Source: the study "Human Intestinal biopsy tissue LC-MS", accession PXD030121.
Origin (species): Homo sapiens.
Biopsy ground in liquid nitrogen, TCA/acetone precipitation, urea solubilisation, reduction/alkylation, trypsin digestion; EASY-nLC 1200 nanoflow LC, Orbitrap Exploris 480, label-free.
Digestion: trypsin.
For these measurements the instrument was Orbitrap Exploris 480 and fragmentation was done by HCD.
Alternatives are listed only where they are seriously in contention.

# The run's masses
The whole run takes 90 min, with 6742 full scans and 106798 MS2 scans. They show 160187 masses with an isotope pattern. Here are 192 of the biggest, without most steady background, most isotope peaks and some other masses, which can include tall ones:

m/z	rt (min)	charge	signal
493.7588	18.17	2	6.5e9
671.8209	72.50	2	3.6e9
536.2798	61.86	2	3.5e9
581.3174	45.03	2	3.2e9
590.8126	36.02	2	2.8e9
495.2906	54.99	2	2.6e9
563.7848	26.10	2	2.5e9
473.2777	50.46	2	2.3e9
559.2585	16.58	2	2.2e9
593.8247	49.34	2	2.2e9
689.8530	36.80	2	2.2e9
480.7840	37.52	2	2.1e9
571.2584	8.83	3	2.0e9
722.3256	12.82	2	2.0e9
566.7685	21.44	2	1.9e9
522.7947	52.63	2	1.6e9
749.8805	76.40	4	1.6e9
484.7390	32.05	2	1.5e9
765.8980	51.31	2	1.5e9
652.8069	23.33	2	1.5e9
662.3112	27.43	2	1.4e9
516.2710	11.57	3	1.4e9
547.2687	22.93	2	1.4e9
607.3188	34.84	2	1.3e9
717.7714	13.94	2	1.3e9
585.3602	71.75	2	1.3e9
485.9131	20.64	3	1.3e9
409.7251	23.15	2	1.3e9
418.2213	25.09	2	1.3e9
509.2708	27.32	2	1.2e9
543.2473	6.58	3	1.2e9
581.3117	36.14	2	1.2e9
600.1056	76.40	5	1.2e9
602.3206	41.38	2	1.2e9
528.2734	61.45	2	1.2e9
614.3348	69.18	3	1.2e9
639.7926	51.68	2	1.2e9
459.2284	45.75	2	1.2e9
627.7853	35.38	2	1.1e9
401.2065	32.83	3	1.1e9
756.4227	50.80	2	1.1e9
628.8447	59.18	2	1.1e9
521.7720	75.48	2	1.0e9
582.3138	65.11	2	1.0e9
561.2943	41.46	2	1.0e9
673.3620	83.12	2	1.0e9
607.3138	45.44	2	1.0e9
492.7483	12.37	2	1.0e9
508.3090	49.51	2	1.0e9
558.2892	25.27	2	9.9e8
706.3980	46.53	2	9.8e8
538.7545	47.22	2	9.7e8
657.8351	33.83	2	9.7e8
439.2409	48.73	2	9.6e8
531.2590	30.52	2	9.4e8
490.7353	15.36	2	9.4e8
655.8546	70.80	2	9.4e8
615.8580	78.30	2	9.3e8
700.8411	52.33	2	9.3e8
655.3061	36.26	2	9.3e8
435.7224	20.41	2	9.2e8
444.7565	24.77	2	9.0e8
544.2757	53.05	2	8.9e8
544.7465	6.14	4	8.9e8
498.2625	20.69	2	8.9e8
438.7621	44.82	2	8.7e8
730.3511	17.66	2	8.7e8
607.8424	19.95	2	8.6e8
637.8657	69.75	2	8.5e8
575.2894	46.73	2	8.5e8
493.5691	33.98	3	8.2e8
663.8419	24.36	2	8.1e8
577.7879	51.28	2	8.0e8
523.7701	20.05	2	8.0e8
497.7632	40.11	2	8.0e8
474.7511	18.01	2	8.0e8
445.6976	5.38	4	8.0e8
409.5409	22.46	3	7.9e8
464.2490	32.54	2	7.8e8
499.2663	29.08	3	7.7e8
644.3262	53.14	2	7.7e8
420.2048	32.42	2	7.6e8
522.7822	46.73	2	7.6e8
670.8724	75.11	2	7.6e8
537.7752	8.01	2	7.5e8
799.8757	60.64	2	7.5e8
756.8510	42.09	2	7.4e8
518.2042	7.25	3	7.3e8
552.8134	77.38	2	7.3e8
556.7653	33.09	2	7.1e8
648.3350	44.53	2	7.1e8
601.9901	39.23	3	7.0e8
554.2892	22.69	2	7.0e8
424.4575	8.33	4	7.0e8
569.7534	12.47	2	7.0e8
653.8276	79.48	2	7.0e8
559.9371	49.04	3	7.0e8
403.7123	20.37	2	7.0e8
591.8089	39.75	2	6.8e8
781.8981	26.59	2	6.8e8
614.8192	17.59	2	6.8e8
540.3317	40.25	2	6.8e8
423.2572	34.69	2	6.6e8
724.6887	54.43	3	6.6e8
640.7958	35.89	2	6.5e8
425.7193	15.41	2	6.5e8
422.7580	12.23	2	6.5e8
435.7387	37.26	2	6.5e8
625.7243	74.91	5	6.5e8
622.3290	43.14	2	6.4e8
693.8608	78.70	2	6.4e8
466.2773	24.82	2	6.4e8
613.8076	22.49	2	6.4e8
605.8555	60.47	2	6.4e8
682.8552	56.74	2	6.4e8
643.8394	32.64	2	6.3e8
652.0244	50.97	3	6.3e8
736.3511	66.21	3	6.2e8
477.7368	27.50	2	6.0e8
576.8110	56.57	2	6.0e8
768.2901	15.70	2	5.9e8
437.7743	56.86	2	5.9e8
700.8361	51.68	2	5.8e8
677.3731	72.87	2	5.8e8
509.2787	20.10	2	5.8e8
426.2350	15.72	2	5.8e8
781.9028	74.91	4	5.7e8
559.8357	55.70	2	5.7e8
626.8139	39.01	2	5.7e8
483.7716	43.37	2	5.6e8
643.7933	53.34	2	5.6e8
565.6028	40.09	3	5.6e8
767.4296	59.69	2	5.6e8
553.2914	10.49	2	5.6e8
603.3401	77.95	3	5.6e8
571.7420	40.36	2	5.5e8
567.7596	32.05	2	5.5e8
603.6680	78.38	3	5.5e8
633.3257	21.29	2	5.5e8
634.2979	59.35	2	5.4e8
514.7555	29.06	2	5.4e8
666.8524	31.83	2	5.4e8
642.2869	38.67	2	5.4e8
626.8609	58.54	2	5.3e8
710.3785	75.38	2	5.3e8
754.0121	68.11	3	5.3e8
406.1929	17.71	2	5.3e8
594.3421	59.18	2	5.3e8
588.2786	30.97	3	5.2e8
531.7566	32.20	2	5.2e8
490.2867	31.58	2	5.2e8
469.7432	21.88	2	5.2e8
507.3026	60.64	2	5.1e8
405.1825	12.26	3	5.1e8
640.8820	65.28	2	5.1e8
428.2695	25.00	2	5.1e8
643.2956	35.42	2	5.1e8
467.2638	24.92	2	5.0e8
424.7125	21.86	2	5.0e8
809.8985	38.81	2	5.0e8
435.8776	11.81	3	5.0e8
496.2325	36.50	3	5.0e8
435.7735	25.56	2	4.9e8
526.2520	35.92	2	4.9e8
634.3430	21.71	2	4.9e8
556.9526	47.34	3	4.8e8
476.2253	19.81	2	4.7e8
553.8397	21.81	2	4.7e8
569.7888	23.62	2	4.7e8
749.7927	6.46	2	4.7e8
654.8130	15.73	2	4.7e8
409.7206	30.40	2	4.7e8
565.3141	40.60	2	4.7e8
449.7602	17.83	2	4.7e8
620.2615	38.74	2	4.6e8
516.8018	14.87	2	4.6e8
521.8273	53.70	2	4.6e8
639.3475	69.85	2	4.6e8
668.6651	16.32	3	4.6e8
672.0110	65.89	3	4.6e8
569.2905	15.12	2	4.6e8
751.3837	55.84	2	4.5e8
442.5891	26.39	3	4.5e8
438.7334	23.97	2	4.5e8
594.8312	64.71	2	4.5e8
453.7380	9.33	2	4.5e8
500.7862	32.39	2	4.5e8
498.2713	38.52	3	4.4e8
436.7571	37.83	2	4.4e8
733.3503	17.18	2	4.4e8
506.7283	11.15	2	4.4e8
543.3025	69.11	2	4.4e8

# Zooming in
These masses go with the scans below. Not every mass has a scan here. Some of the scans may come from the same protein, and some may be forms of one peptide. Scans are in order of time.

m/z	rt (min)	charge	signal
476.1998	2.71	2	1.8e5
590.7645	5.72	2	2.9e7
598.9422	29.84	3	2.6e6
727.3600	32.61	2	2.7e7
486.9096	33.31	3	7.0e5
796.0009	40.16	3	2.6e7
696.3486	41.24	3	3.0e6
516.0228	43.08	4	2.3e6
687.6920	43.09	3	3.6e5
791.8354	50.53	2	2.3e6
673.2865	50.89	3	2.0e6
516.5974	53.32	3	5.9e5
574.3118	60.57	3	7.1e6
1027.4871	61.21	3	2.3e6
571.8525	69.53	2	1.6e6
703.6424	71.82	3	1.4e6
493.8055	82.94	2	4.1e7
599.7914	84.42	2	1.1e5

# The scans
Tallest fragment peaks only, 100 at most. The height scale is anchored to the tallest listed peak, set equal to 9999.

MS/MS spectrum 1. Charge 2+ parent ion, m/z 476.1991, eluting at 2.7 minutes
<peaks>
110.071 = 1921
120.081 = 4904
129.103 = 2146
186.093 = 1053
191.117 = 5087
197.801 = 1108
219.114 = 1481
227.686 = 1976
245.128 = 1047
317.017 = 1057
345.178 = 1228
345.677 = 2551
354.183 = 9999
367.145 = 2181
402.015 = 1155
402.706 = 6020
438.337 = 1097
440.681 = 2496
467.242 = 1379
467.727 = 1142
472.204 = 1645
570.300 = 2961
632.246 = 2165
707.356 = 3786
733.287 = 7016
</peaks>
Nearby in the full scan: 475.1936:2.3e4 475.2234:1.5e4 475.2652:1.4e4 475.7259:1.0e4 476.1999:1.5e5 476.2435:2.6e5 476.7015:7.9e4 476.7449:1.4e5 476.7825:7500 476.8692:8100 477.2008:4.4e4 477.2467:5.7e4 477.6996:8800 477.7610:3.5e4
Marked peaks:
* 472.204 = y3 +HC[Carbamidomethyl]R
* 632.246 = y4 +C[Carbamidomethyl]
* 733.287 = y5 +T
* 367.145 = y5^2
* 440.681 = y6^2 +F
* 219.114 = b2 +AF
* 191.117 = a2
* 110.071 = immonium H
* 120.081 = immonium F
Proposed peptide: AFTC[Carbamidomethyl]HC[Carbamidomethyl]R
Estimated confidence: 0.99
Protein: Defensin-6 (DEFA6, Q01524)

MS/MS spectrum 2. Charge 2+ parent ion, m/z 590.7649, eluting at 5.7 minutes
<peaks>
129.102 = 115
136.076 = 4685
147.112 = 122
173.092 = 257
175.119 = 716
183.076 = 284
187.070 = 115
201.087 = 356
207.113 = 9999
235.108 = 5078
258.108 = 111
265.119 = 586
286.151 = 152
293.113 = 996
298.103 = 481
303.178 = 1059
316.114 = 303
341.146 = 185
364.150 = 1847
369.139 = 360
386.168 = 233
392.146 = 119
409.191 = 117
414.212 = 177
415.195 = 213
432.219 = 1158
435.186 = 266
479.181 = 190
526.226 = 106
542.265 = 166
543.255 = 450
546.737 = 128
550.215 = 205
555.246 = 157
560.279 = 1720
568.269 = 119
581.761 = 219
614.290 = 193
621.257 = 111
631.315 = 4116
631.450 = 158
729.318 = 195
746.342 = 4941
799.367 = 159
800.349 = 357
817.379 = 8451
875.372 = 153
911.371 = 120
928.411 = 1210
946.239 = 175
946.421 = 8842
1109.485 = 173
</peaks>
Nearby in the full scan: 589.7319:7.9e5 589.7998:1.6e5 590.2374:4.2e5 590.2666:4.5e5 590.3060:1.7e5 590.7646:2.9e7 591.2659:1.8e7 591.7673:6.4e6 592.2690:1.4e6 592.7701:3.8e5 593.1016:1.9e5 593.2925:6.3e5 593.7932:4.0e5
Marked peaks:
* 175.119 = y1 +R
* 303.178 = y2 +Q
* 432.219 = y3 +E
* 560.279 = y4 +Q
* 631.315 = y5 +A
* 746.342 = y6 +D
* 817.379 = y7 +A
* 409.191 = y7^2
* 946.421 = y8 +E
* 1109.485 = y9 +Y
* 555.246 = y9^2
* 235.108 = b2 +AY
* 364.150 = b3 +E
* 435.186 = b4 +A
* 550.215 = b5 +D
* 621.257 = b6 +A
* 286.151 = y2-17
* 414.212 = y3-18
* 415.195 = y3-17
* 542.265 = y4-18
* 543.255 = y4-17
* 614.290 = y5-17
* 729.318 = y6-17
* 799.367 = y7-18
* 800.349 = y7-17
* 928.411 = y8-18
* 546.737 = y9-17^2
* 207.113 = a2
* 581.761 = precursor-18^2
* 173.092 = internal EA-28
* 183.076 = internal EA-18
* 187.070 = internal AD
* 201.087 = internal EA
* 258.108 = internal QE
* 265.119 = internal YE-28
* 293.113 = internal YE
* 298.103 = internal EAD-18
* 316.114 = internal EAD
* 386.168 = internal QEQ
* 136.076 = immonium Y
Proposed peptide: AYEADAQEQR
Estimated confidence: 0.99
Protein: Defensin-6 (DEFA6, Q01524)

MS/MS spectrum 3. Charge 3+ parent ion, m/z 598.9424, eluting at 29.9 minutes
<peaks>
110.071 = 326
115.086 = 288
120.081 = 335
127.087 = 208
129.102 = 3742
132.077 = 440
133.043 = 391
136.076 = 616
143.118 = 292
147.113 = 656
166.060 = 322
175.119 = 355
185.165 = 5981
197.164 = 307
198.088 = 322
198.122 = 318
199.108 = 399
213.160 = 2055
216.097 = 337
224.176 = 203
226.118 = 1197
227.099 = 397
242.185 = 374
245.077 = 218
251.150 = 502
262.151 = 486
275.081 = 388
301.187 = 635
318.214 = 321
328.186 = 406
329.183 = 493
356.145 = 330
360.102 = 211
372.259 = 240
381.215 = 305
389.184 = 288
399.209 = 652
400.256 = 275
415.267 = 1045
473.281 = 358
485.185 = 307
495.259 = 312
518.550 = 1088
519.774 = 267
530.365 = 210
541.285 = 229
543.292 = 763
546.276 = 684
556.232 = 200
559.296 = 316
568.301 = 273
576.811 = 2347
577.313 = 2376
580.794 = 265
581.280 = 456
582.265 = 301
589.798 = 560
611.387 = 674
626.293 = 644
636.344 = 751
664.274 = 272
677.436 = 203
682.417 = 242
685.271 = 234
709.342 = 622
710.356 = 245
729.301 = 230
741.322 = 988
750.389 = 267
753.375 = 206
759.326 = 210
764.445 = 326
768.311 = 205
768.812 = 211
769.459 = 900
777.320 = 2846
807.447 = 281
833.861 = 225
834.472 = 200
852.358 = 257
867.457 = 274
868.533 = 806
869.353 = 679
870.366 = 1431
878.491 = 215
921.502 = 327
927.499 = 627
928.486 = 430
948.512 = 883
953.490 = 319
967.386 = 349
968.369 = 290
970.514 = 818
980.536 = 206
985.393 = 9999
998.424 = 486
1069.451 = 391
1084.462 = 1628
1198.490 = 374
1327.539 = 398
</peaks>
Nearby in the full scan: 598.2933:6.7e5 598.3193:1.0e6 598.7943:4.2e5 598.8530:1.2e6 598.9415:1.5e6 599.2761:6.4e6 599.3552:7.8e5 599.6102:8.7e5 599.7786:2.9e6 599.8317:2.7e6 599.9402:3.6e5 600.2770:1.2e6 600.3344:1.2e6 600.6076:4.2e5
Marked peaks:
* 175.119 = y1 +R
* 262.151 = y2 +S
* 399.209 = y3 +H
* 546.276 = y4 +F
* 709.342 = y5 +Y
* 998.424 = y7 +EC[Carbamidomethyl]
* 1069.451 = y8 +A
* 1198.490 = y9 +E
* 1327.539 = y10 +E
* 664.274 = y10^2
* 777.320 = y12^2 +PE
* 518.550 = y12^3
* 833.861 = y13^2 +L
* 242.185 = b2 +KL
* 768.311 = y12-18^2
* 768.812 = y12-17^2
* 224.176 = b2-18
* 110.071 = immonium H
* 120.081 = immonium F
* 133.043 = immonium C(cam)
* 136.076 = immonium Y
Proposed peptide: KLPEEEAEC[Carbamidomethyl]YFHSR
Estimated confidence: 0.90
Protein: Pyridoxine-5'-phosphate oxidase (PNPO, Q9NVS9)

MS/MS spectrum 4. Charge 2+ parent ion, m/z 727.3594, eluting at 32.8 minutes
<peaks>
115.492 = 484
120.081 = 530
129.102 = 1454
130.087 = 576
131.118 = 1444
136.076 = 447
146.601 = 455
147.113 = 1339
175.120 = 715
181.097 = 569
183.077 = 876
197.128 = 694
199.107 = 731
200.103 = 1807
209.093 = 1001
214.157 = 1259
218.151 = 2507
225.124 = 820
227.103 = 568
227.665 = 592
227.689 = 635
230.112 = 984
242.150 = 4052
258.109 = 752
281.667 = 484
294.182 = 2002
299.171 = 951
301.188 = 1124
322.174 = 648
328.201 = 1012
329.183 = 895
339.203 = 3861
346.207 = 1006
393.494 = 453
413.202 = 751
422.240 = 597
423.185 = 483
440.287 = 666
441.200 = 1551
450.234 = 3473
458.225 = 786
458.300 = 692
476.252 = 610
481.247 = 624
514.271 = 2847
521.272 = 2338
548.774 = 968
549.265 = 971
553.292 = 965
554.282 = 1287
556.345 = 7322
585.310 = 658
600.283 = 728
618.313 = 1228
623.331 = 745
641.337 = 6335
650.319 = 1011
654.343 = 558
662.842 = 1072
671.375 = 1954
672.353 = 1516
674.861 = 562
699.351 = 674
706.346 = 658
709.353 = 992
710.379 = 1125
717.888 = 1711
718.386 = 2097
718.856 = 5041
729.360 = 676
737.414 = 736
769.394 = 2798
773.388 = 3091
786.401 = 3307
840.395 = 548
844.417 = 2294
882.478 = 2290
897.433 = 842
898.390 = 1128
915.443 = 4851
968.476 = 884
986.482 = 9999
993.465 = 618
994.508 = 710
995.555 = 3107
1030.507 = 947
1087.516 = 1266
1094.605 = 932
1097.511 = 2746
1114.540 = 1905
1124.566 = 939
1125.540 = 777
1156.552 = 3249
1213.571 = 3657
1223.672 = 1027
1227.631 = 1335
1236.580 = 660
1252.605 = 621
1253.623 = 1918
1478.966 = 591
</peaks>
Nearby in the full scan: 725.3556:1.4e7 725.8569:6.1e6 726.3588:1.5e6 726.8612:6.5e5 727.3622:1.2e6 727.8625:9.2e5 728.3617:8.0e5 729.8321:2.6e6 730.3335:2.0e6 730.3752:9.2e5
Marked peaks:
* 147.113 = y1 +K
* 218.151 = y2 +A
* 346.207 = y3 +Q
* 556.345 = y5 +PL
* 671.375 = y6 +D
* 786.401 = y7 +D
* 915.443 = y8 +E
* 458.225 = y8^2
* 986.482 = y9 +A
* 1114.540 = y10 +Q
* 1227.631 = y11 +L
* 662.842 = y12^2 +P
* 227.103 = b2 +EP
* 898.390 = b8
* 1236.580 = b11 +PLQ
* 129.102 = y1-18
* 130.087 = y1-17
* 328.201 = y3-18
* 329.183 = y3-17
* 654.343 = y6-17
* 897.433 = y8-18
* 968.476 = y9-18
* 1097.511 = y10-17
* 548.774 = y10-18^2
* 549.265 = y10-17^2
* 209.093 = b2-18
* 322.174 = b3-18
* 450.234 = b4-18
* 521.272 = b5-18
* 650.319 = b6-18
* 199.107 = a2
* 718.856 = precursor-17^2
* 200.103 = internal QA
* 214.157 = internal LQ-28
* 242.150 = internal LQ
* 339.203 = internal PLQ
* 441.200 = internal DDPL
Proposed peptide: EPLQAEDDPLQAK
Estimated confidence: 0.99
Protein: Defensin-6 (DEFA6, Q01524)

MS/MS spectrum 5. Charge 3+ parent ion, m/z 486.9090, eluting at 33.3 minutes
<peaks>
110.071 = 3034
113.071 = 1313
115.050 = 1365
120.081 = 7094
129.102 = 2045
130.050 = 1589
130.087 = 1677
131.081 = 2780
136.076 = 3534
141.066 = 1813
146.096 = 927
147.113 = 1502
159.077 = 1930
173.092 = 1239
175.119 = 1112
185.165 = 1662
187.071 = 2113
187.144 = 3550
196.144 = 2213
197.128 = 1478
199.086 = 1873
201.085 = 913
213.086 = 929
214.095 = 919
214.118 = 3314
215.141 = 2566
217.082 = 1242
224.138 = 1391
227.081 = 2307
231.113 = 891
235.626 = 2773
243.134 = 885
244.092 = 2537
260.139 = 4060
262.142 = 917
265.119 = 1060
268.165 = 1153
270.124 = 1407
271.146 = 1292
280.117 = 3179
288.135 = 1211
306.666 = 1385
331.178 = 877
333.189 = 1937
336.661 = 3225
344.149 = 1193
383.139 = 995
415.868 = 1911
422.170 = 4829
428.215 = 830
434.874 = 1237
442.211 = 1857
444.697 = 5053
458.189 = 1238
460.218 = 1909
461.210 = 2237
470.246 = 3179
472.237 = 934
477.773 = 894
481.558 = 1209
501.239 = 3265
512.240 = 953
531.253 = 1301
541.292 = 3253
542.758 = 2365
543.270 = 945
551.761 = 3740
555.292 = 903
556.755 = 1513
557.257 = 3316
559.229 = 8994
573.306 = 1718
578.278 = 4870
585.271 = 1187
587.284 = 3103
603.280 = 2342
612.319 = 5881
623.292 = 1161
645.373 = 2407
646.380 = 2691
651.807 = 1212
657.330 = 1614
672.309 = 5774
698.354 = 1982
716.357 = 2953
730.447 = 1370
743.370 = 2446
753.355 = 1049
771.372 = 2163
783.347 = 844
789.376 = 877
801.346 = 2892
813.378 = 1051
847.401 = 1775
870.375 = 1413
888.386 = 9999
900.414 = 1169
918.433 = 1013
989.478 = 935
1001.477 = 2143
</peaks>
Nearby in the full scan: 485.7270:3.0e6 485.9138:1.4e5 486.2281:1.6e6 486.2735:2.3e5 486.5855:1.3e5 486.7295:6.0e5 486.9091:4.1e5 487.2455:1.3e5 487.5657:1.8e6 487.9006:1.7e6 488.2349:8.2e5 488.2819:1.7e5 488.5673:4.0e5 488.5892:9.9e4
Marked peaks:
* 175.119 = y1 +R
* 333.189 = y3 +AS
* 470.246 = y4 +H
* 235.626 = y4^2
* 541.292 = y5 +A
* 271.146 = y5^2
* 612.319 = y6 +A
* 306.666 = y6^2
* 743.370 = y7 +M
* 472.237 = y9^2 +SL
* 603.280 = b5
* 716.357 = b6 +L
* 847.401 = b7 +M
* 918.433 = b8 +A
* 989.478 = b9 +A
* 262.142 = y5-18^2
* 657.330 = y12-17^2
* 224.138 = b2-18
* 585.271 = b5-18
* 698.354 = b6-18
* 900.414 = b8-18
* 110.071 = immonium H
* 136.076 = immonium Y
Proposed peptide: QLYE[Dehydrated]SLMAAHASR
Estimated confidence: 0.70
Competing matches: QLYES[Dehydrated]LMAAHASR (0.15)
Protein: Protein MIX23 (MIX23, Q4VC31)

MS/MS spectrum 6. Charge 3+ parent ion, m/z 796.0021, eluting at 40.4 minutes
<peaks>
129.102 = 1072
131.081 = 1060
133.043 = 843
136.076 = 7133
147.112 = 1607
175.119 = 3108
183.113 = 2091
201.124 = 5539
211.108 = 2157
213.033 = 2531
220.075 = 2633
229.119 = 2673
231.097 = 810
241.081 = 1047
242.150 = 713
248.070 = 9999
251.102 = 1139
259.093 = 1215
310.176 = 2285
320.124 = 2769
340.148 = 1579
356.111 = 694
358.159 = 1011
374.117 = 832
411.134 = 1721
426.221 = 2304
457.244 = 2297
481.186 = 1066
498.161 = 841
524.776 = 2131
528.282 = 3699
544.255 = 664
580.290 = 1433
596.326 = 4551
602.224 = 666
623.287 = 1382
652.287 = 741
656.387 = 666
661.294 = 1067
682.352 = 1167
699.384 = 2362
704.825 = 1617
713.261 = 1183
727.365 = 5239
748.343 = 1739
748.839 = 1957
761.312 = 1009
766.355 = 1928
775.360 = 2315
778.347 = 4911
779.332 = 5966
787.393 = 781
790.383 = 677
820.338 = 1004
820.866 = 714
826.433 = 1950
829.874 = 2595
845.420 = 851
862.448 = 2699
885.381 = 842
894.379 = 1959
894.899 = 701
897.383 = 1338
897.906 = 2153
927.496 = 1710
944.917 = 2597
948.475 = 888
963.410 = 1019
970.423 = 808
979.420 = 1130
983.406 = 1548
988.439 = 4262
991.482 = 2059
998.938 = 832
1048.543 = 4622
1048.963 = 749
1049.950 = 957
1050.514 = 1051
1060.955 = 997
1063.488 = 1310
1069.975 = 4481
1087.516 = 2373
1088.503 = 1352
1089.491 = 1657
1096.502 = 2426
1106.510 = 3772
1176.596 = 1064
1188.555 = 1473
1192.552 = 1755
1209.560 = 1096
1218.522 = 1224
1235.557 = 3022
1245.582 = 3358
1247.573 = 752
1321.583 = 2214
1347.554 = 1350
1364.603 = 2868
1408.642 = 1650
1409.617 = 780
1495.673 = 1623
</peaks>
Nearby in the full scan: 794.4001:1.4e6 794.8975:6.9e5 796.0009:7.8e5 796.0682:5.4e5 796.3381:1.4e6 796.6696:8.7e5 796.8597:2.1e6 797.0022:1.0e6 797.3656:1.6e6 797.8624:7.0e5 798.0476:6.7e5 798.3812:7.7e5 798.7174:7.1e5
Marked peaks:
* 175.119 = y1 +R
* 426.221 = y3 +NH
* 596.326 = y5 +GI
* 727.365 = y6 +M
* 826.433 = y7 +V
* 927.496 = y8 +T
* 1087.516 = y9 +C[Carbamidomethyl]
* 544.255 = y9^2
* 1188.555 = y10 +T
* 1245.582 = y11 +G
* 623.287 = y11^2
* 1408.642 = y12 +Y
* 704.825 = y12^2
* 1495.673 = y13 +S
* 748.343 = y13^2
* 829.874 = y14^2 +Y
* 944.917 = y16^2 +TE
* 988.439 = y17^2 +S
* 1069.975 = y18^2 +Y
* 248.070 = b2 +SC[Carbamidomethyl]
* 411.134 = b3 +Y
* 498.161 = b4 +S
* 820.866 = y14-18^2
* 885.381 = y15-18^2
* 979.420 = y17-18^2
* 1060.955 = y18-18^2
* 220.075 = a2
* 133.043 = immonium C(cam)
* 136.076 = immonium Y
* 748.839 = y13^2+i
Proposed peptide: SC[Carbamidomethyl]YSTEYSYGTC[Carbamidomethyl]TVMGINHR
Estimated confidence: 0.99
Protein: Defensin-6 (DEFA6, Q01524)

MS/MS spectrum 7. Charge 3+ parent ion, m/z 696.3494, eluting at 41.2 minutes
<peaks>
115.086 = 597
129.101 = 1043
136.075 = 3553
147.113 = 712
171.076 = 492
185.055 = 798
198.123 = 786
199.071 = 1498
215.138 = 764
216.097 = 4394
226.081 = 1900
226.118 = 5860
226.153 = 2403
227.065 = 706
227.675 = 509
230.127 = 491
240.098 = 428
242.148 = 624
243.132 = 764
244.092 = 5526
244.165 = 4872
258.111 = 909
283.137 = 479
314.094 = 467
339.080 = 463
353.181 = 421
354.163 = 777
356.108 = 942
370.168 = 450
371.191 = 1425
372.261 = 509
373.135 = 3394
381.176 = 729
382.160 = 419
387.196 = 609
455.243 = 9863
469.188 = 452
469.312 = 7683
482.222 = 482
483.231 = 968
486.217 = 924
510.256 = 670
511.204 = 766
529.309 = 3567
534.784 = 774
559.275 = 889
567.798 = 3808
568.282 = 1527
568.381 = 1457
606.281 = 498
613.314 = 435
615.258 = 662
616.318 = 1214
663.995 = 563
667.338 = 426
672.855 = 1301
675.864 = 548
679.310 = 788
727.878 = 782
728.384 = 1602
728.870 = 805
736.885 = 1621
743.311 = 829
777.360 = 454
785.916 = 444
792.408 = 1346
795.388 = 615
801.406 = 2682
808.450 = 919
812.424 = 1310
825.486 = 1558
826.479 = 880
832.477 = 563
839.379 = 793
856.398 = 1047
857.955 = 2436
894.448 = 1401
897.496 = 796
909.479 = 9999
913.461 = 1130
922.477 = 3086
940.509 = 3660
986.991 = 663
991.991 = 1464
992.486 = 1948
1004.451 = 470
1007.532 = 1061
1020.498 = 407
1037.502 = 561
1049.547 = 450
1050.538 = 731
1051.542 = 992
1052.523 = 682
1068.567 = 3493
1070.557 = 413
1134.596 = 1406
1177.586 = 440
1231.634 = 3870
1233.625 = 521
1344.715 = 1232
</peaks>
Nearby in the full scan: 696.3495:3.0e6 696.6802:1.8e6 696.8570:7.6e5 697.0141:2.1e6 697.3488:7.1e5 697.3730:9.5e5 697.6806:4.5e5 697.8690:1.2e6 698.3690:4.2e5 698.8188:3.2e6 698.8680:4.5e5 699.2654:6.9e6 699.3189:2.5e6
Marked peaks:
* 147.113 = y1 +K
* 244.165 = y2 +P
* 372.261 = y3 +K
* 469.312 = y4 +P
* 568.381 = y5 +V
* 825.486 = y7 +QE
* 940.509 = y8 +D
* 1068.567 = y9 +Q
* 534.784 = y9^2
* 1231.634 = y10 +Y
* 616.318 = y10^2
* 1344.715 = y11 +L
* 672.855 = y11^2
* 736.885 = y12^2 +Q
* 801.406 = y13^2 +E
* 857.955 = y14^2 +L
* 922.477 = y15^2 +E
* 986.991 = y16^2 +E
* 244.092 = b2 +NE
* 373.135 = b3 +E
* 486.217 = b4 +L
* 615.258 = b5 +E
* 743.311 = b6 +Q
* 856.398 = b7 +L
* 129.101 = y1-18
* 226.153 = y2-18
* 808.450 = y7-17
* 1050.538 = y9-18
* 1051.542 = y9-17
* 727.878 = y12-18^2
* 728.384 = y12-17^2
* 792.408 = y13-18^2
* 913.461 = y15-18^2
* 226.081 = b2-18
* 227.065 = b2-17
* 356.108 = b3-17
* 469.188 = b4-17
* 839.379 = b7-17
* 216.097 = a2
* 215.138 = internal EL-28
* 242.148 = internal QL
* 243.132 = internal EL
* 353.181 = internal LEQ-18
* 371.191 = internal LEQ
* 136.075 = immonium Y
Proposed peptide: NEELEQLYQDQEVPKPK
Estimated confidence: 0.99
Protein: Pyridoxine-5'-phosphate oxidase (PNPO, Q9NVS9)

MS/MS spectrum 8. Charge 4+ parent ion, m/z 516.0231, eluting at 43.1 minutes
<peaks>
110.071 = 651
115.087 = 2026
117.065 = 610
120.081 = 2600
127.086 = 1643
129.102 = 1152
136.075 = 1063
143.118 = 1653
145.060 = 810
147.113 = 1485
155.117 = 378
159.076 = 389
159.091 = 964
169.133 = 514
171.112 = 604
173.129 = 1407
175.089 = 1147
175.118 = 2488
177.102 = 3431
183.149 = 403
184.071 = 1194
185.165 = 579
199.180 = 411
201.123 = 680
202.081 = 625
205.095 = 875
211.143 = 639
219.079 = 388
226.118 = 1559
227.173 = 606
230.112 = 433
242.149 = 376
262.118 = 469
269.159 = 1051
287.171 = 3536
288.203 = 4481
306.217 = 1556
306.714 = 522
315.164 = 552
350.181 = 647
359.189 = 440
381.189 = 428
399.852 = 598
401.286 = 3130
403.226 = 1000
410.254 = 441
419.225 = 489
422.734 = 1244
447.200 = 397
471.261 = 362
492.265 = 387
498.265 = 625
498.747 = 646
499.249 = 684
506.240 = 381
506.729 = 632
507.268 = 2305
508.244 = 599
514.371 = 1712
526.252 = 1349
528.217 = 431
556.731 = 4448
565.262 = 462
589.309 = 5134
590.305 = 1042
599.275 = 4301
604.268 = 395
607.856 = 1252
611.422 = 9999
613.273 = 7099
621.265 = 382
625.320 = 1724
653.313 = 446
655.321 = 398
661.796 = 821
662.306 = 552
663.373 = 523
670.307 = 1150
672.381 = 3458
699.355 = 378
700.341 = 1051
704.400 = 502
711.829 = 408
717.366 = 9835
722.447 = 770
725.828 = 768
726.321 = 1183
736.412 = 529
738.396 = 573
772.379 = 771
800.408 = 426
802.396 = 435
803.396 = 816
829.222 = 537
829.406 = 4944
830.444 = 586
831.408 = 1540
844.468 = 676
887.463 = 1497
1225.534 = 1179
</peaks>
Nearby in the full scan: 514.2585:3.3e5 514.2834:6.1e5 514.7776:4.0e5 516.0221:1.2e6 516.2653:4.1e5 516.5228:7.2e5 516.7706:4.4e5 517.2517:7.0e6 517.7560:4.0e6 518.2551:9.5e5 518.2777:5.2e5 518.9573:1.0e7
Marked peaks:
* 175.118 = y1 +R
* 288.203 = y2 +L
* 401.286 = y3 +I
* 514.371 = y4 +L
* 611.422 = y5 +P
* 306.217 = y5^2
* 528.217 = b8^2
* 556.731 = b9^2 +G
* 1225.534 = b10 +L
* 613.273 = b10^2
* 661.796 = b11^2 +P
* 725.828 = b12^2 +Q
* 722.447 = y6-17
* 410.254 = y7-17^2
* 604.268 = b10-18^2
* 110.071 = immonium H
* 136.075 = immonium Y
Proposed peptide: YTC[Carbamidomethyl]HVQHEGLPQPLILR
Estimated confidence: 0.99
Protein: HLA class I histocompatibility antigen, alpha chain F (HLA-F, P30511)
Likely also present: GSGIQWDLR/2 at m/z 516.27, with b2 145.060, b3 202.081, b4 315.164, y3 403.226, y4 589.309, y5 717.366, y6 830.444

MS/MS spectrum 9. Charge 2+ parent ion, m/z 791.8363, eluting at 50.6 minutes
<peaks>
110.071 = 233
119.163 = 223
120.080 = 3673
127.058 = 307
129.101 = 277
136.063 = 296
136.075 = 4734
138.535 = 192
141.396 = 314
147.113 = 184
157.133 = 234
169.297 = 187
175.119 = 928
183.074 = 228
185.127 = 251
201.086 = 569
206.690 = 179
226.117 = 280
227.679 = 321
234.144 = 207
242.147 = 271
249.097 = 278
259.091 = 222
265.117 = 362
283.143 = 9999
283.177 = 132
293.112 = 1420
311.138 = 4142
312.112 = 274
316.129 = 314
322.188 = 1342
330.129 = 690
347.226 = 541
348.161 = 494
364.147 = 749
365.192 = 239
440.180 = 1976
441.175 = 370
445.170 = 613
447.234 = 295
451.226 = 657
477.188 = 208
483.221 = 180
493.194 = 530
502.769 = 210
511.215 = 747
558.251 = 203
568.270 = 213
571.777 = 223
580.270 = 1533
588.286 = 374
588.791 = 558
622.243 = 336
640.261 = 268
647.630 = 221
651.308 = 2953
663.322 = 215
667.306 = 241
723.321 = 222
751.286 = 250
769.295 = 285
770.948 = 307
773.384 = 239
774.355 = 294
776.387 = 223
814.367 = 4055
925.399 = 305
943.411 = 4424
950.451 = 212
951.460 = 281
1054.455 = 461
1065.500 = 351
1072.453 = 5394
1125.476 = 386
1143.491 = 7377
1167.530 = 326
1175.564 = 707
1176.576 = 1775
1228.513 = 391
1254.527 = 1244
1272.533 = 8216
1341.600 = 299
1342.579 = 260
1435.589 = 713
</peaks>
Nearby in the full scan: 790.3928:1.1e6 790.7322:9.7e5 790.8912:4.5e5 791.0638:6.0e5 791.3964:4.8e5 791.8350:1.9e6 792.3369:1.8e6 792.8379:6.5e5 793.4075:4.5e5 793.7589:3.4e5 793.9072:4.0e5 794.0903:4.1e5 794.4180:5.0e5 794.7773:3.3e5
Marked peaks:
* 175.119 = y1 +R
* 322.188 = y2 +F
* 451.226 = y3 +E
* 580.270 = y4 +E
* 651.308 = y5 +A
* 814.367 = y6 +Y
* 943.411 = y7 +E
* 1072.453 = y8 +E
* 1143.491 = y9 +A
* 1272.533 = y10 +E
* 1435.589 = y11 +Y
* 311.138 = b2 +FY
* 440.180 = b3 +E
* 511.215 = b4 +A
* 640.261 = b5 +E
* 769.295 = b6 +E
* 925.399 = y7-18
* 1054.455 = y8-18
* 1125.476 = y9-18
* 1254.527 = y10-18
* 622.243 = b5-18
* 751.286 = b6-18
* 283.143 = a2
* 483.221 = a4
* 183.074 = internal EA-18
* 201.086 = internal EA
* 259.091 = internal EE
* 265.117 = internal YE-28
* 293.112 = internal YE
* 330.129 = internal EAE
* 364.147 = internal YEA
* 493.194 = internal YEAE
* 120.080 = immonium F
* 136.075 = immonium Y
Proposed peptide: FYEAEEYAEEFR
Estimated confidence: 0.99
Protein: HLA class I histocompatibility antigen, alpha chain F (HLA-F, P30511)

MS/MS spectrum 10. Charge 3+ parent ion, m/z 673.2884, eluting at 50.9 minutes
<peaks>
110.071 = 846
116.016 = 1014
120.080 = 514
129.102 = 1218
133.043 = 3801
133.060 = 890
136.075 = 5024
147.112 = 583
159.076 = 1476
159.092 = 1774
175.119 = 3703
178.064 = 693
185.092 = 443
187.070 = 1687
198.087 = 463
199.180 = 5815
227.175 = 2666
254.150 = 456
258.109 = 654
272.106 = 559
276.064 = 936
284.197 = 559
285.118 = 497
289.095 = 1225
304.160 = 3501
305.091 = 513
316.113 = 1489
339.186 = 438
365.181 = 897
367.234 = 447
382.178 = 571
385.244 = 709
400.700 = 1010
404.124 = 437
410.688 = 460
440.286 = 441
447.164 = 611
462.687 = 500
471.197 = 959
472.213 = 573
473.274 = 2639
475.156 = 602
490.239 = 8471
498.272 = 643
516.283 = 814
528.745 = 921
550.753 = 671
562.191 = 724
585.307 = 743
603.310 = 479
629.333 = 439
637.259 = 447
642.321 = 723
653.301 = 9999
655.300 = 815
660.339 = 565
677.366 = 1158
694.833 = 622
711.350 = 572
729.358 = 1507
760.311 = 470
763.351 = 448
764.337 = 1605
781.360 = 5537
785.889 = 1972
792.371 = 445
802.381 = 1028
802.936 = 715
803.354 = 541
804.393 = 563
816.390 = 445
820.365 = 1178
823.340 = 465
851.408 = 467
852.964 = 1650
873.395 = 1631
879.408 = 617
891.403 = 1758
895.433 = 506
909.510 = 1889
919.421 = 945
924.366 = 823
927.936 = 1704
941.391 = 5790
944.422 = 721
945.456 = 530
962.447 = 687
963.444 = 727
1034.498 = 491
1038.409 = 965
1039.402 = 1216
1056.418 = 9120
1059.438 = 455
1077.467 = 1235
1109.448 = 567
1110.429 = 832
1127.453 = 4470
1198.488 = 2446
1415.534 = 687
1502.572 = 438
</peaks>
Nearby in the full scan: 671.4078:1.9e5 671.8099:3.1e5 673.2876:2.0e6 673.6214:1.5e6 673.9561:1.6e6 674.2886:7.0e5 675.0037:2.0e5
Marked peaks:
* 175.119 = y1 +R
* 304.160 = y2 +E
* 490.239 = y3 +W
* 653.301 = y4 +Y
* 781.360 = y5 +Q
* 941.391 = y6 +C[Carbamidomethyl]
* 471.197 = y6^2
* 1056.418 = y7 +D
* 1127.453 = y8 +A
* 1198.488 = y9 +A
* 1415.534 = y11 +GC[Carbamidomethyl]
* 1502.572 = y12 +S
* 227.175 = b2 +LL
* 284.197 = b3 +G
* 385.244 = b4 +T
* 516.283 = b5 +M
* 603.310 = b6 +S
* 660.339 = b7 +G
* 820.365 = b8 +C[Carbamidomethyl]
* 891.403 = b9 +A
* 962.447 = b10 +A
* 1077.467 = b11 +D
* 763.351 = y5-18
* 764.337 = y5-17
* 382.178 = y5-18^2
* 924.366 = y6-17
* 462.687 = y6-17^2
* 1038.409 = y7-18
* 1109.448 = y8-18
* 1110.429 = y8-17
* 367.234 = b4-18
* 498.272 = b5-18
* 585.307 = b6-18
* 642.321 = b7-18
* 873.395 = b9-18
* 944.422 = b10-18
* 199.180 = a2
* 792.371 = a8
* 159.076 = internal GT
* 187.070 = internal AD
* 258.109 = internal AAD
* 276.064 = internal DC[Carbamidomethyl]
* 289.095 = internal C[Carbamidomethyl]Q
* 305.091 = internal SGC[Carbamidomethyl]
* 404.124 = internal DC[Carbamidomethyl]Q
* 475.156 = internal ADC[Carbamidomethyl]Q
* 133.043 = immonium C(cam)
* 136.075 = immonium Y
* 159.092 = immonium W
* 963.444 = b10+i
Proposed peptide: LLGTMSGC[Carbamidomethyl]AADC[Carbamidomethyl]QYWER
Estimated confidence: 0.99
Protein: Proteasome subunit beta type-8 (PSMB8, P28062)

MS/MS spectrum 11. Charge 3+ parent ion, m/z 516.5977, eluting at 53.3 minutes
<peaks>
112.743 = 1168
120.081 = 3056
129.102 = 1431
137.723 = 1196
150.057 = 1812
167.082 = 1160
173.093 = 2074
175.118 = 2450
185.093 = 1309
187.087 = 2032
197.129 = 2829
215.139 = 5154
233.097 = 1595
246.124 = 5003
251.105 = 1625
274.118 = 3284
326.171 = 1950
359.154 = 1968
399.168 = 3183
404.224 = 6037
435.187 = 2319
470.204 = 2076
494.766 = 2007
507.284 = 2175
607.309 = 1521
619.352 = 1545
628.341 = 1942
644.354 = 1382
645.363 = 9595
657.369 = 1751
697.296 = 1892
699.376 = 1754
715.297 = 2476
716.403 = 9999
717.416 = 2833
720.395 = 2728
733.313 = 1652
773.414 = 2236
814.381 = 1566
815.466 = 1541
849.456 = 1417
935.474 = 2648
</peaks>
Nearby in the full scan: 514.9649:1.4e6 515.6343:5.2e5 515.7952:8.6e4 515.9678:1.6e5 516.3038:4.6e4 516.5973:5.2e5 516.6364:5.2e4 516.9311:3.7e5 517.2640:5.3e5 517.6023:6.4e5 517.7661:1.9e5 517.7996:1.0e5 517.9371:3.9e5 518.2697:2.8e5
Marked peaks:
* 175.118 = y1 +R
* 404.224 = y3 +TQ
* 645.363 = y5 +QI
* 716.403 = y6 +A
* 815.466 = y7 +V
* 274.118 = b2 +SW
* 733.313 = b7
* 628.341 = y5-17
* 699.376 = y6-17
* 715.297 = b7-18
* 246.124 = a2
* 173.093 = internal TA
* 197.129 = internal IT-18
* 215.139 = internal IT
* 359.154 = internal TAAD
Proposed peptide: SWTAADTVAQITQR
Estimated confidence: 0.90
Protein: HLA class I histocompatibility antigen, alpha chain F (HLA-F, P30511)

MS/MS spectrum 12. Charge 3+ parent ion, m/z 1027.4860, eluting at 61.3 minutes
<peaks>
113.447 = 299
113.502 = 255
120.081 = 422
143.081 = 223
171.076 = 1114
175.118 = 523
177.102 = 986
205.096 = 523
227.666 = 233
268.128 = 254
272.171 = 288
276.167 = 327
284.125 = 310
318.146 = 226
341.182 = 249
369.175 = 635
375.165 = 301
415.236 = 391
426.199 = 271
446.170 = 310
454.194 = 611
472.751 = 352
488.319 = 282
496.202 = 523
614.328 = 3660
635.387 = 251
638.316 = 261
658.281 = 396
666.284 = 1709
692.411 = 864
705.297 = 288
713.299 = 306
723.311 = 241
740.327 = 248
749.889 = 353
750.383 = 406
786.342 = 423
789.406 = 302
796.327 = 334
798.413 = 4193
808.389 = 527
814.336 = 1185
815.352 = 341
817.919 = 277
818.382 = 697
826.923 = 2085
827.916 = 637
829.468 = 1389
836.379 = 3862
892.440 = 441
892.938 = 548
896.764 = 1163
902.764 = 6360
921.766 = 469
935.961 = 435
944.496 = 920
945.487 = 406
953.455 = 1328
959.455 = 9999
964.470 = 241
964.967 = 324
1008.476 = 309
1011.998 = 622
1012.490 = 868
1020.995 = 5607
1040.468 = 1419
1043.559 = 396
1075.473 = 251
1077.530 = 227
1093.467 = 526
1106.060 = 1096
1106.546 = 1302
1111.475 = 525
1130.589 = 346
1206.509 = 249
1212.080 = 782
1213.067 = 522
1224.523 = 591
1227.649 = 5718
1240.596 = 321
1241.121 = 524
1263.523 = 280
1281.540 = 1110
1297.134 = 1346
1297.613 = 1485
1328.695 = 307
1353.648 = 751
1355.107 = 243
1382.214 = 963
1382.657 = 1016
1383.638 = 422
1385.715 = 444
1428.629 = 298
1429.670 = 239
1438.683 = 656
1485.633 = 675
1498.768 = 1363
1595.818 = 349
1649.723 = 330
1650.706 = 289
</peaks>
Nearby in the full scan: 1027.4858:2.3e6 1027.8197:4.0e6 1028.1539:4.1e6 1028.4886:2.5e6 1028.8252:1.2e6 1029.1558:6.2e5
Marked peaks:
* 175.118 = y1 +R
* 276.167 = y2 +T
* 488.319 = y4 +LV
* 635.387 = y5 +F
* 692.411 = y6 +G
* 829.468 = y7 +H
* 415.236 = y7^2
* 944.496 = y8 +D
* 472.751 = y8^2
* 1043.559 = y9 +V
* 1130.589 = y10 +S
* 1227.649 = y11 +P
* 614.328 = y11^2
* 1328.695 = y12 +T
* 1385.715 = y13 +G
* 1498.768 = y14 +P[Oxidation]
* 749.889 = y14^2
* 1595.818 = y15 +P
* 798.413 = y15^2
* 826.923 = y16^2 +G
* 892.440 = y17^2 +M
* 935.961 = y18^2 +S
* 964.470 = y19^2 +G
* 1020.995 = y20^2 +P[Oxidation]
* 1077.530 = y21^2 +L
* 1106.060 = y22^2 +G
* 1212.080 = y24^2 +PD
* 1240.596 = y25^2 +G
* 1297.134 = y26^2 +P[Oxidation]
* 1353.648 = y27^2 +P[Oxidation]
* 1438.683 = y29^2 +P[Oxidation]G
* 959.455 = y29^3
* 1008.476 = y30^3 +F
* 205.096 = b2 +GF
* 318.146 = b3 +P[Oxidation]
* 375.165 = b4 +G
* 658.281 = b7 +P[Oxidation]P[Oxidation]G
* 1040.468 = b11
* 1485.633 = b16
* 789.406 = y15-18^2
* 817.919 = y16-18^2
* 1011.998 = y20-18^2
* 1012.490 = y20-17^2
* 1429.670 = y29-18^2
* 177.102 = a2
* 143.081 = internal P[Oxidation]G-28
* 171.076 = internal P[Oxidation]G
* 268.128 = internal P[Oxidation]GP
* 284.125 = internal P[Oxidation]GP[Oxidation]
* 341.182 = internal GLP[Oxidation]G
* 369.175 = internal PP[Oxidation]GT
* 446.170 = internal P[Oxidation]GSMG
* 454.194 = internal P[Oxidation]GP[Oxidation]P[Oxidation]G
* 496.202 = internal P[Oxidation]P[Oxidation]GPD
* 120.081 = immonium F
* 892.938 = y17^2+i
* 964.967 = y19^2+i
Proposed peptide: GFP[Oxidation]GP[Oxidation]P[Oxidation]GPDGLP[Oxidation]GSMGPP[Oxidation]GTPSVDHGFLVTR
Estimated confidence: 0.90
Protein: Collagen alpha-1(IV) chain (COL4A1, P02462)

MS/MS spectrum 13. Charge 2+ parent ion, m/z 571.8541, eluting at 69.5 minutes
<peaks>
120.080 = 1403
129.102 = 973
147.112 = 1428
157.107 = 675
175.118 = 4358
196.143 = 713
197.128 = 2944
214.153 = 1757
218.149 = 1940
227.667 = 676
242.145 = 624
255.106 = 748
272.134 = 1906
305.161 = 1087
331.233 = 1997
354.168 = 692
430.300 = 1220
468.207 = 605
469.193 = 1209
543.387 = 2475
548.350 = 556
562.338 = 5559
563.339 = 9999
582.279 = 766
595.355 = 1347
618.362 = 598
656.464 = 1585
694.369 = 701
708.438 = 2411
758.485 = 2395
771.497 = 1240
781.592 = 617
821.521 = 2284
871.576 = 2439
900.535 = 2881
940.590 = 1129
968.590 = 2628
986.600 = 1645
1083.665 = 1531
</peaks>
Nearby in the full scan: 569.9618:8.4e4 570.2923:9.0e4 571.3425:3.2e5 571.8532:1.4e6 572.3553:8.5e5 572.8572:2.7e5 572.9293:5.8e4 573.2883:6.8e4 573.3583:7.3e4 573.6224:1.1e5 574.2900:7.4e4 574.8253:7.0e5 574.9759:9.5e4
Marked peaks:
* 175.118 = y1 +R
* 548.350 = y4 +LLF
* 758.485 = y6 +PL
* 871.576 = y7 +L
* 986.600 = y8 +D
* 272.134 = b2 +RD
* 595.355 = b5 +LPL
* 708.438 = b6 +L
* 821.521 = b7 +L
* 968.590 = b8 +F
* 157.107 = y1-18
* 305.161 = y2-17
* 255.106 = b2-17
* 940.590 = a8
* 563.339 = precursor-17^2
* 120.080 = immonium F
Proposed peptide: RDLPLLLFR
Estimated confidence: 0.99
Protein: D-3-phosphoglycerate dehydrogenase (PHGDH, O43175)

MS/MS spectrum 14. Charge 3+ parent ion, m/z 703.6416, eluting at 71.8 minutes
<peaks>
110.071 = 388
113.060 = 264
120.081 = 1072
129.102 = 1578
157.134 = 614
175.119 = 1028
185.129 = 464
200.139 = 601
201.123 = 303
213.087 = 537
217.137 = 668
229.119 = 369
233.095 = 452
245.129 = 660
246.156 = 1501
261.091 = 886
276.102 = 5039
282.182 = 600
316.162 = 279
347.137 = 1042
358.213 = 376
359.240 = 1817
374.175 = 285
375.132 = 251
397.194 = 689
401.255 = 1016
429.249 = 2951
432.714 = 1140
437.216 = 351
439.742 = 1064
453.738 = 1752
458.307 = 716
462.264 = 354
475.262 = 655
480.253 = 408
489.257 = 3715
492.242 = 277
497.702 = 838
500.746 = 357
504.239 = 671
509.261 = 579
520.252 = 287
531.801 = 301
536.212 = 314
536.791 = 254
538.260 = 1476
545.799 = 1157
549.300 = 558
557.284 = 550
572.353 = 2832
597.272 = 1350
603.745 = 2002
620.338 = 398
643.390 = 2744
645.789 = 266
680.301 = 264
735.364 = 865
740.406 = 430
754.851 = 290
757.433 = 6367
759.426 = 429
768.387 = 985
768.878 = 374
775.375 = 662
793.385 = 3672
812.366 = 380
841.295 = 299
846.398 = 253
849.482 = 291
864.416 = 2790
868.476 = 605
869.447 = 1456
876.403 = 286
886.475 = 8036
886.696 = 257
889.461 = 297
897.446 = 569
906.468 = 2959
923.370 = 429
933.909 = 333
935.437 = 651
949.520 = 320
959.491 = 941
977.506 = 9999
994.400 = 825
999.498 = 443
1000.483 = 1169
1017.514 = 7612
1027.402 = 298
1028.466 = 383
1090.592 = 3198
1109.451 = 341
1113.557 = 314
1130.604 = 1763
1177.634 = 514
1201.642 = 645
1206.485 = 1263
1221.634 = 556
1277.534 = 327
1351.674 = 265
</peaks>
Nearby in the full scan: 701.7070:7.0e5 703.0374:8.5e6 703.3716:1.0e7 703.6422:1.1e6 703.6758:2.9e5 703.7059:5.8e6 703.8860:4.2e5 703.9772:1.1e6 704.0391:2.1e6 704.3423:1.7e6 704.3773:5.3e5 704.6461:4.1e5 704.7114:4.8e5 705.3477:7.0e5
Marked peaks:
* 175.119 = y1 +R
* 462.264 = y4 +SSL
* 549.300 = y5 +S
* 620.338 = y6 +A
* 735.364 = y7 +D
* 864.416 = y8 +E
* 432.714 = y8^2
* 935.437 = y9 +A
* 812.366 = y15^2
* 876.403 = y16^2 +Q
* 933.909 = y17^2 +D
* 841.295 = b8
* 1027.402 = b10 +VS
* 358.213 = y3-17
* 846.398 = y8-18
* 120.081 = immonium F
Proposed peptide: GANDQDFAVSFAEDASSSLR + a sodium ion in place of a proton (+21.982 Da) (site open)
Estimated confidence: 0.40
Protein: Defensin-6 (DEFA6, Q01524), if the peptide is right

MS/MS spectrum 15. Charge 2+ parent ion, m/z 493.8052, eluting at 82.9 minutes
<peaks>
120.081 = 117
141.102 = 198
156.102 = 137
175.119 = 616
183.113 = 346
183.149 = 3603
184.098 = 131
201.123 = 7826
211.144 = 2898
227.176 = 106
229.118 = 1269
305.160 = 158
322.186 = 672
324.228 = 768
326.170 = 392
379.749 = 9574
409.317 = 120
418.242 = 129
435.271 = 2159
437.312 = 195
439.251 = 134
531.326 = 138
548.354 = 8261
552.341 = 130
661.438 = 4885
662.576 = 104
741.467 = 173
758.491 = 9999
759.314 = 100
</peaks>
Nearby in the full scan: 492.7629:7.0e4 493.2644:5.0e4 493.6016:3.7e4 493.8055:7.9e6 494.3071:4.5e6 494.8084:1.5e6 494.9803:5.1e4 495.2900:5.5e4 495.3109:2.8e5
Compared with scan 13, this peptide measures about 156.10 Da lighter. Shared peaks include that scan's y1, y4 and y6. Shifted by that mass: that scan's b5 to 439.251 (b4 here), b6 to 552.341 (b5 here).
Marked peaks:
* 175.119 = y1 +R
* 322.186 = y2 +F
* 435.271 = y3 +L
* 548.354 = y4 +L
* 661.438 = y5 +L
* 758.491 = y6 +P
* 379.749 = y6^2
* 229.118 = b2 +DL
* 326.170 = b3 +P
* 439.251 = b4 +L
* 552.341 = b5 +L
* 305.160 = y2-17
* 418.242 = y3-17
* 531.326 = y4-17
* 741.467 = y6-17
* 201.123 = a2
* 183.149 = internal LP-28
* 211.144 = internal LP
* 227.176 = internal LL
* 324.228 = internal LPL
* 437.312 = internal LPLL
* 120.081 = immonium F
Proposed peptide: DLPLLLFR
Estimated confidence: 0.99
Protein: D-3-phosphoglycerate dehydrogenase (PHGDH, O43175)

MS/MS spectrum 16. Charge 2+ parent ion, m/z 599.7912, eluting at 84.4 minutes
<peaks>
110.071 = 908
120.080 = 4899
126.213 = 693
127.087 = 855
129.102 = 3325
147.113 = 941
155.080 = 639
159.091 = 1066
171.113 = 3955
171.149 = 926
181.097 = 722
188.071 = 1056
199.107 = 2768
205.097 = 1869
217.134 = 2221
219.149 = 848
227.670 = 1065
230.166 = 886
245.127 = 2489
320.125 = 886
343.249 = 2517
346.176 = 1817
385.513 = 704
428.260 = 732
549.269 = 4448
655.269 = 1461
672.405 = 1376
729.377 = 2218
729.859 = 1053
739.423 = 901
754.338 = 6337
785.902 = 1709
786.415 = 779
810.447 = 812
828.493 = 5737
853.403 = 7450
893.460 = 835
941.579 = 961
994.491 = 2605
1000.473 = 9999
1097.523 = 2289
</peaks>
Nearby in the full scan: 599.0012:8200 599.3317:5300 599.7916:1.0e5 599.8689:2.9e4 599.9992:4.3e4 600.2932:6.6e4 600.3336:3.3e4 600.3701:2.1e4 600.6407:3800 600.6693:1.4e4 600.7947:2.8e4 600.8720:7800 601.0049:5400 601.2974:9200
Marked peaks:
* 205.097 = y1 +W
* 320.125 = y2 +D
* 655.269 = y5 +E[Cation:Na]IA
* 754.338 = y6 +V
* 853.403 = y7 +V
* 1000.473 = y8 +F
* 1097.523 = y9 +P
* 199.107 = b2 +TP
* 346.176 = b3 +F
* 994.491 = b9
* 181.097 = b2-18
* 171.113 = a2
* 217.134 = internal PF-28
* 245.127 = internal PF
* 120.080 = immonium F
* 159.091 = immonium W
Proposed peptide: TPFVVEIADW + a sodium ion in place of a proton (+21.982 Da) (site open)
Estimated confidence: 0.90
Protein: Peptidyl-prolyl cis-trans isomerase C (PPIC, P45877)

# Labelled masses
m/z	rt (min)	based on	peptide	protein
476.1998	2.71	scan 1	AFTC[Carbamidomethyl]HC[Carbamidomethyl]R	DEFA6
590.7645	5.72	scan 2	AYEADAQEQR	DEFA6
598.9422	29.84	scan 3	KLPEEEAEC[Carbamidomethyl]YFHSR	PNPO
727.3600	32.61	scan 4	EPLQAEDDPLQAK	DEFA6
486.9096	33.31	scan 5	QLYE[Dehydrated]SLMAAHASR (site uncertain)	MIX23
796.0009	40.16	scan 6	SC[Carbamidomethyl]YSTEYSYGTC[Carbamidomethyl]TVMGINHR	DEFA6
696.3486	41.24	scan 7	NEELEQLYQDQEVPKPK	PNPO
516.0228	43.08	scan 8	YTC[Carbamidomethyl]HVQHEGLPQPLILR	HLA-F
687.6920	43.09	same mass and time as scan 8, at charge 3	YTC[Carbamidomethyl]HVQHEGLPQPLILR	HLA-F
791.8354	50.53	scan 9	FYEAEEYAEEFR	HLA-F
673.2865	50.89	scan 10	LLGTMSGC[Carbamidomethyl]AADC[Carbamidomethyl]QYWER	PSMB8
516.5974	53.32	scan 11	SWTAADTVAQITQR	HLA-F
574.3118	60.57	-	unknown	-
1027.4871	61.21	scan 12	GFP[Oxidation]GP[Oxidation]P[Oxidation]GPDGLP[Oxidation]GSMGPP[Oxidation]GTPSVDHGFLVTR	COL4A1
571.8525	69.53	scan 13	RDLPLLLFR	PHGDH
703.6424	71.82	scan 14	GANDQDFAVSFAEDASSSLR with a sodium ion in place of a proton (+21.982 Da) (unlocalised) (only a guess)	DEFA6, if the peptide is right
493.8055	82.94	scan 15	DLPLLLFR	PHGDH
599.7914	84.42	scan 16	TPFVVEIADW plus a sodium ion in place of a proton (+21.982 Da), site not determined	PPIC

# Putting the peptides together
- Scans 1, 2, 4 and 6: 4 peptides of Defensin-6 (DEFA6, Q01524). These scans cover residues 20-42, 69-75 and 77-96 of its 100 residues. Scan 14 may belong here too.
- Scans 3 and 7: 2 peptides of Pyridoxine-5'-phosphate oxidase (PNPO, Q9NVS9). These scans cover residues 148-161 and 188-204 of its 261 residues.
- Scans 8, 9 and 11: 3 peptides of HLA class I histocompatibility antigen, alpha chain F (HLA-F, P30511). These scans cover residues 153-178 and 278-294 of its 346 residues.
- Scans 13 and 15: 2 peptides of D-3-phosphoglycerate dehydrogenase (PHGDH, O43175). These scans cover residues 461-469 of its 533 residues.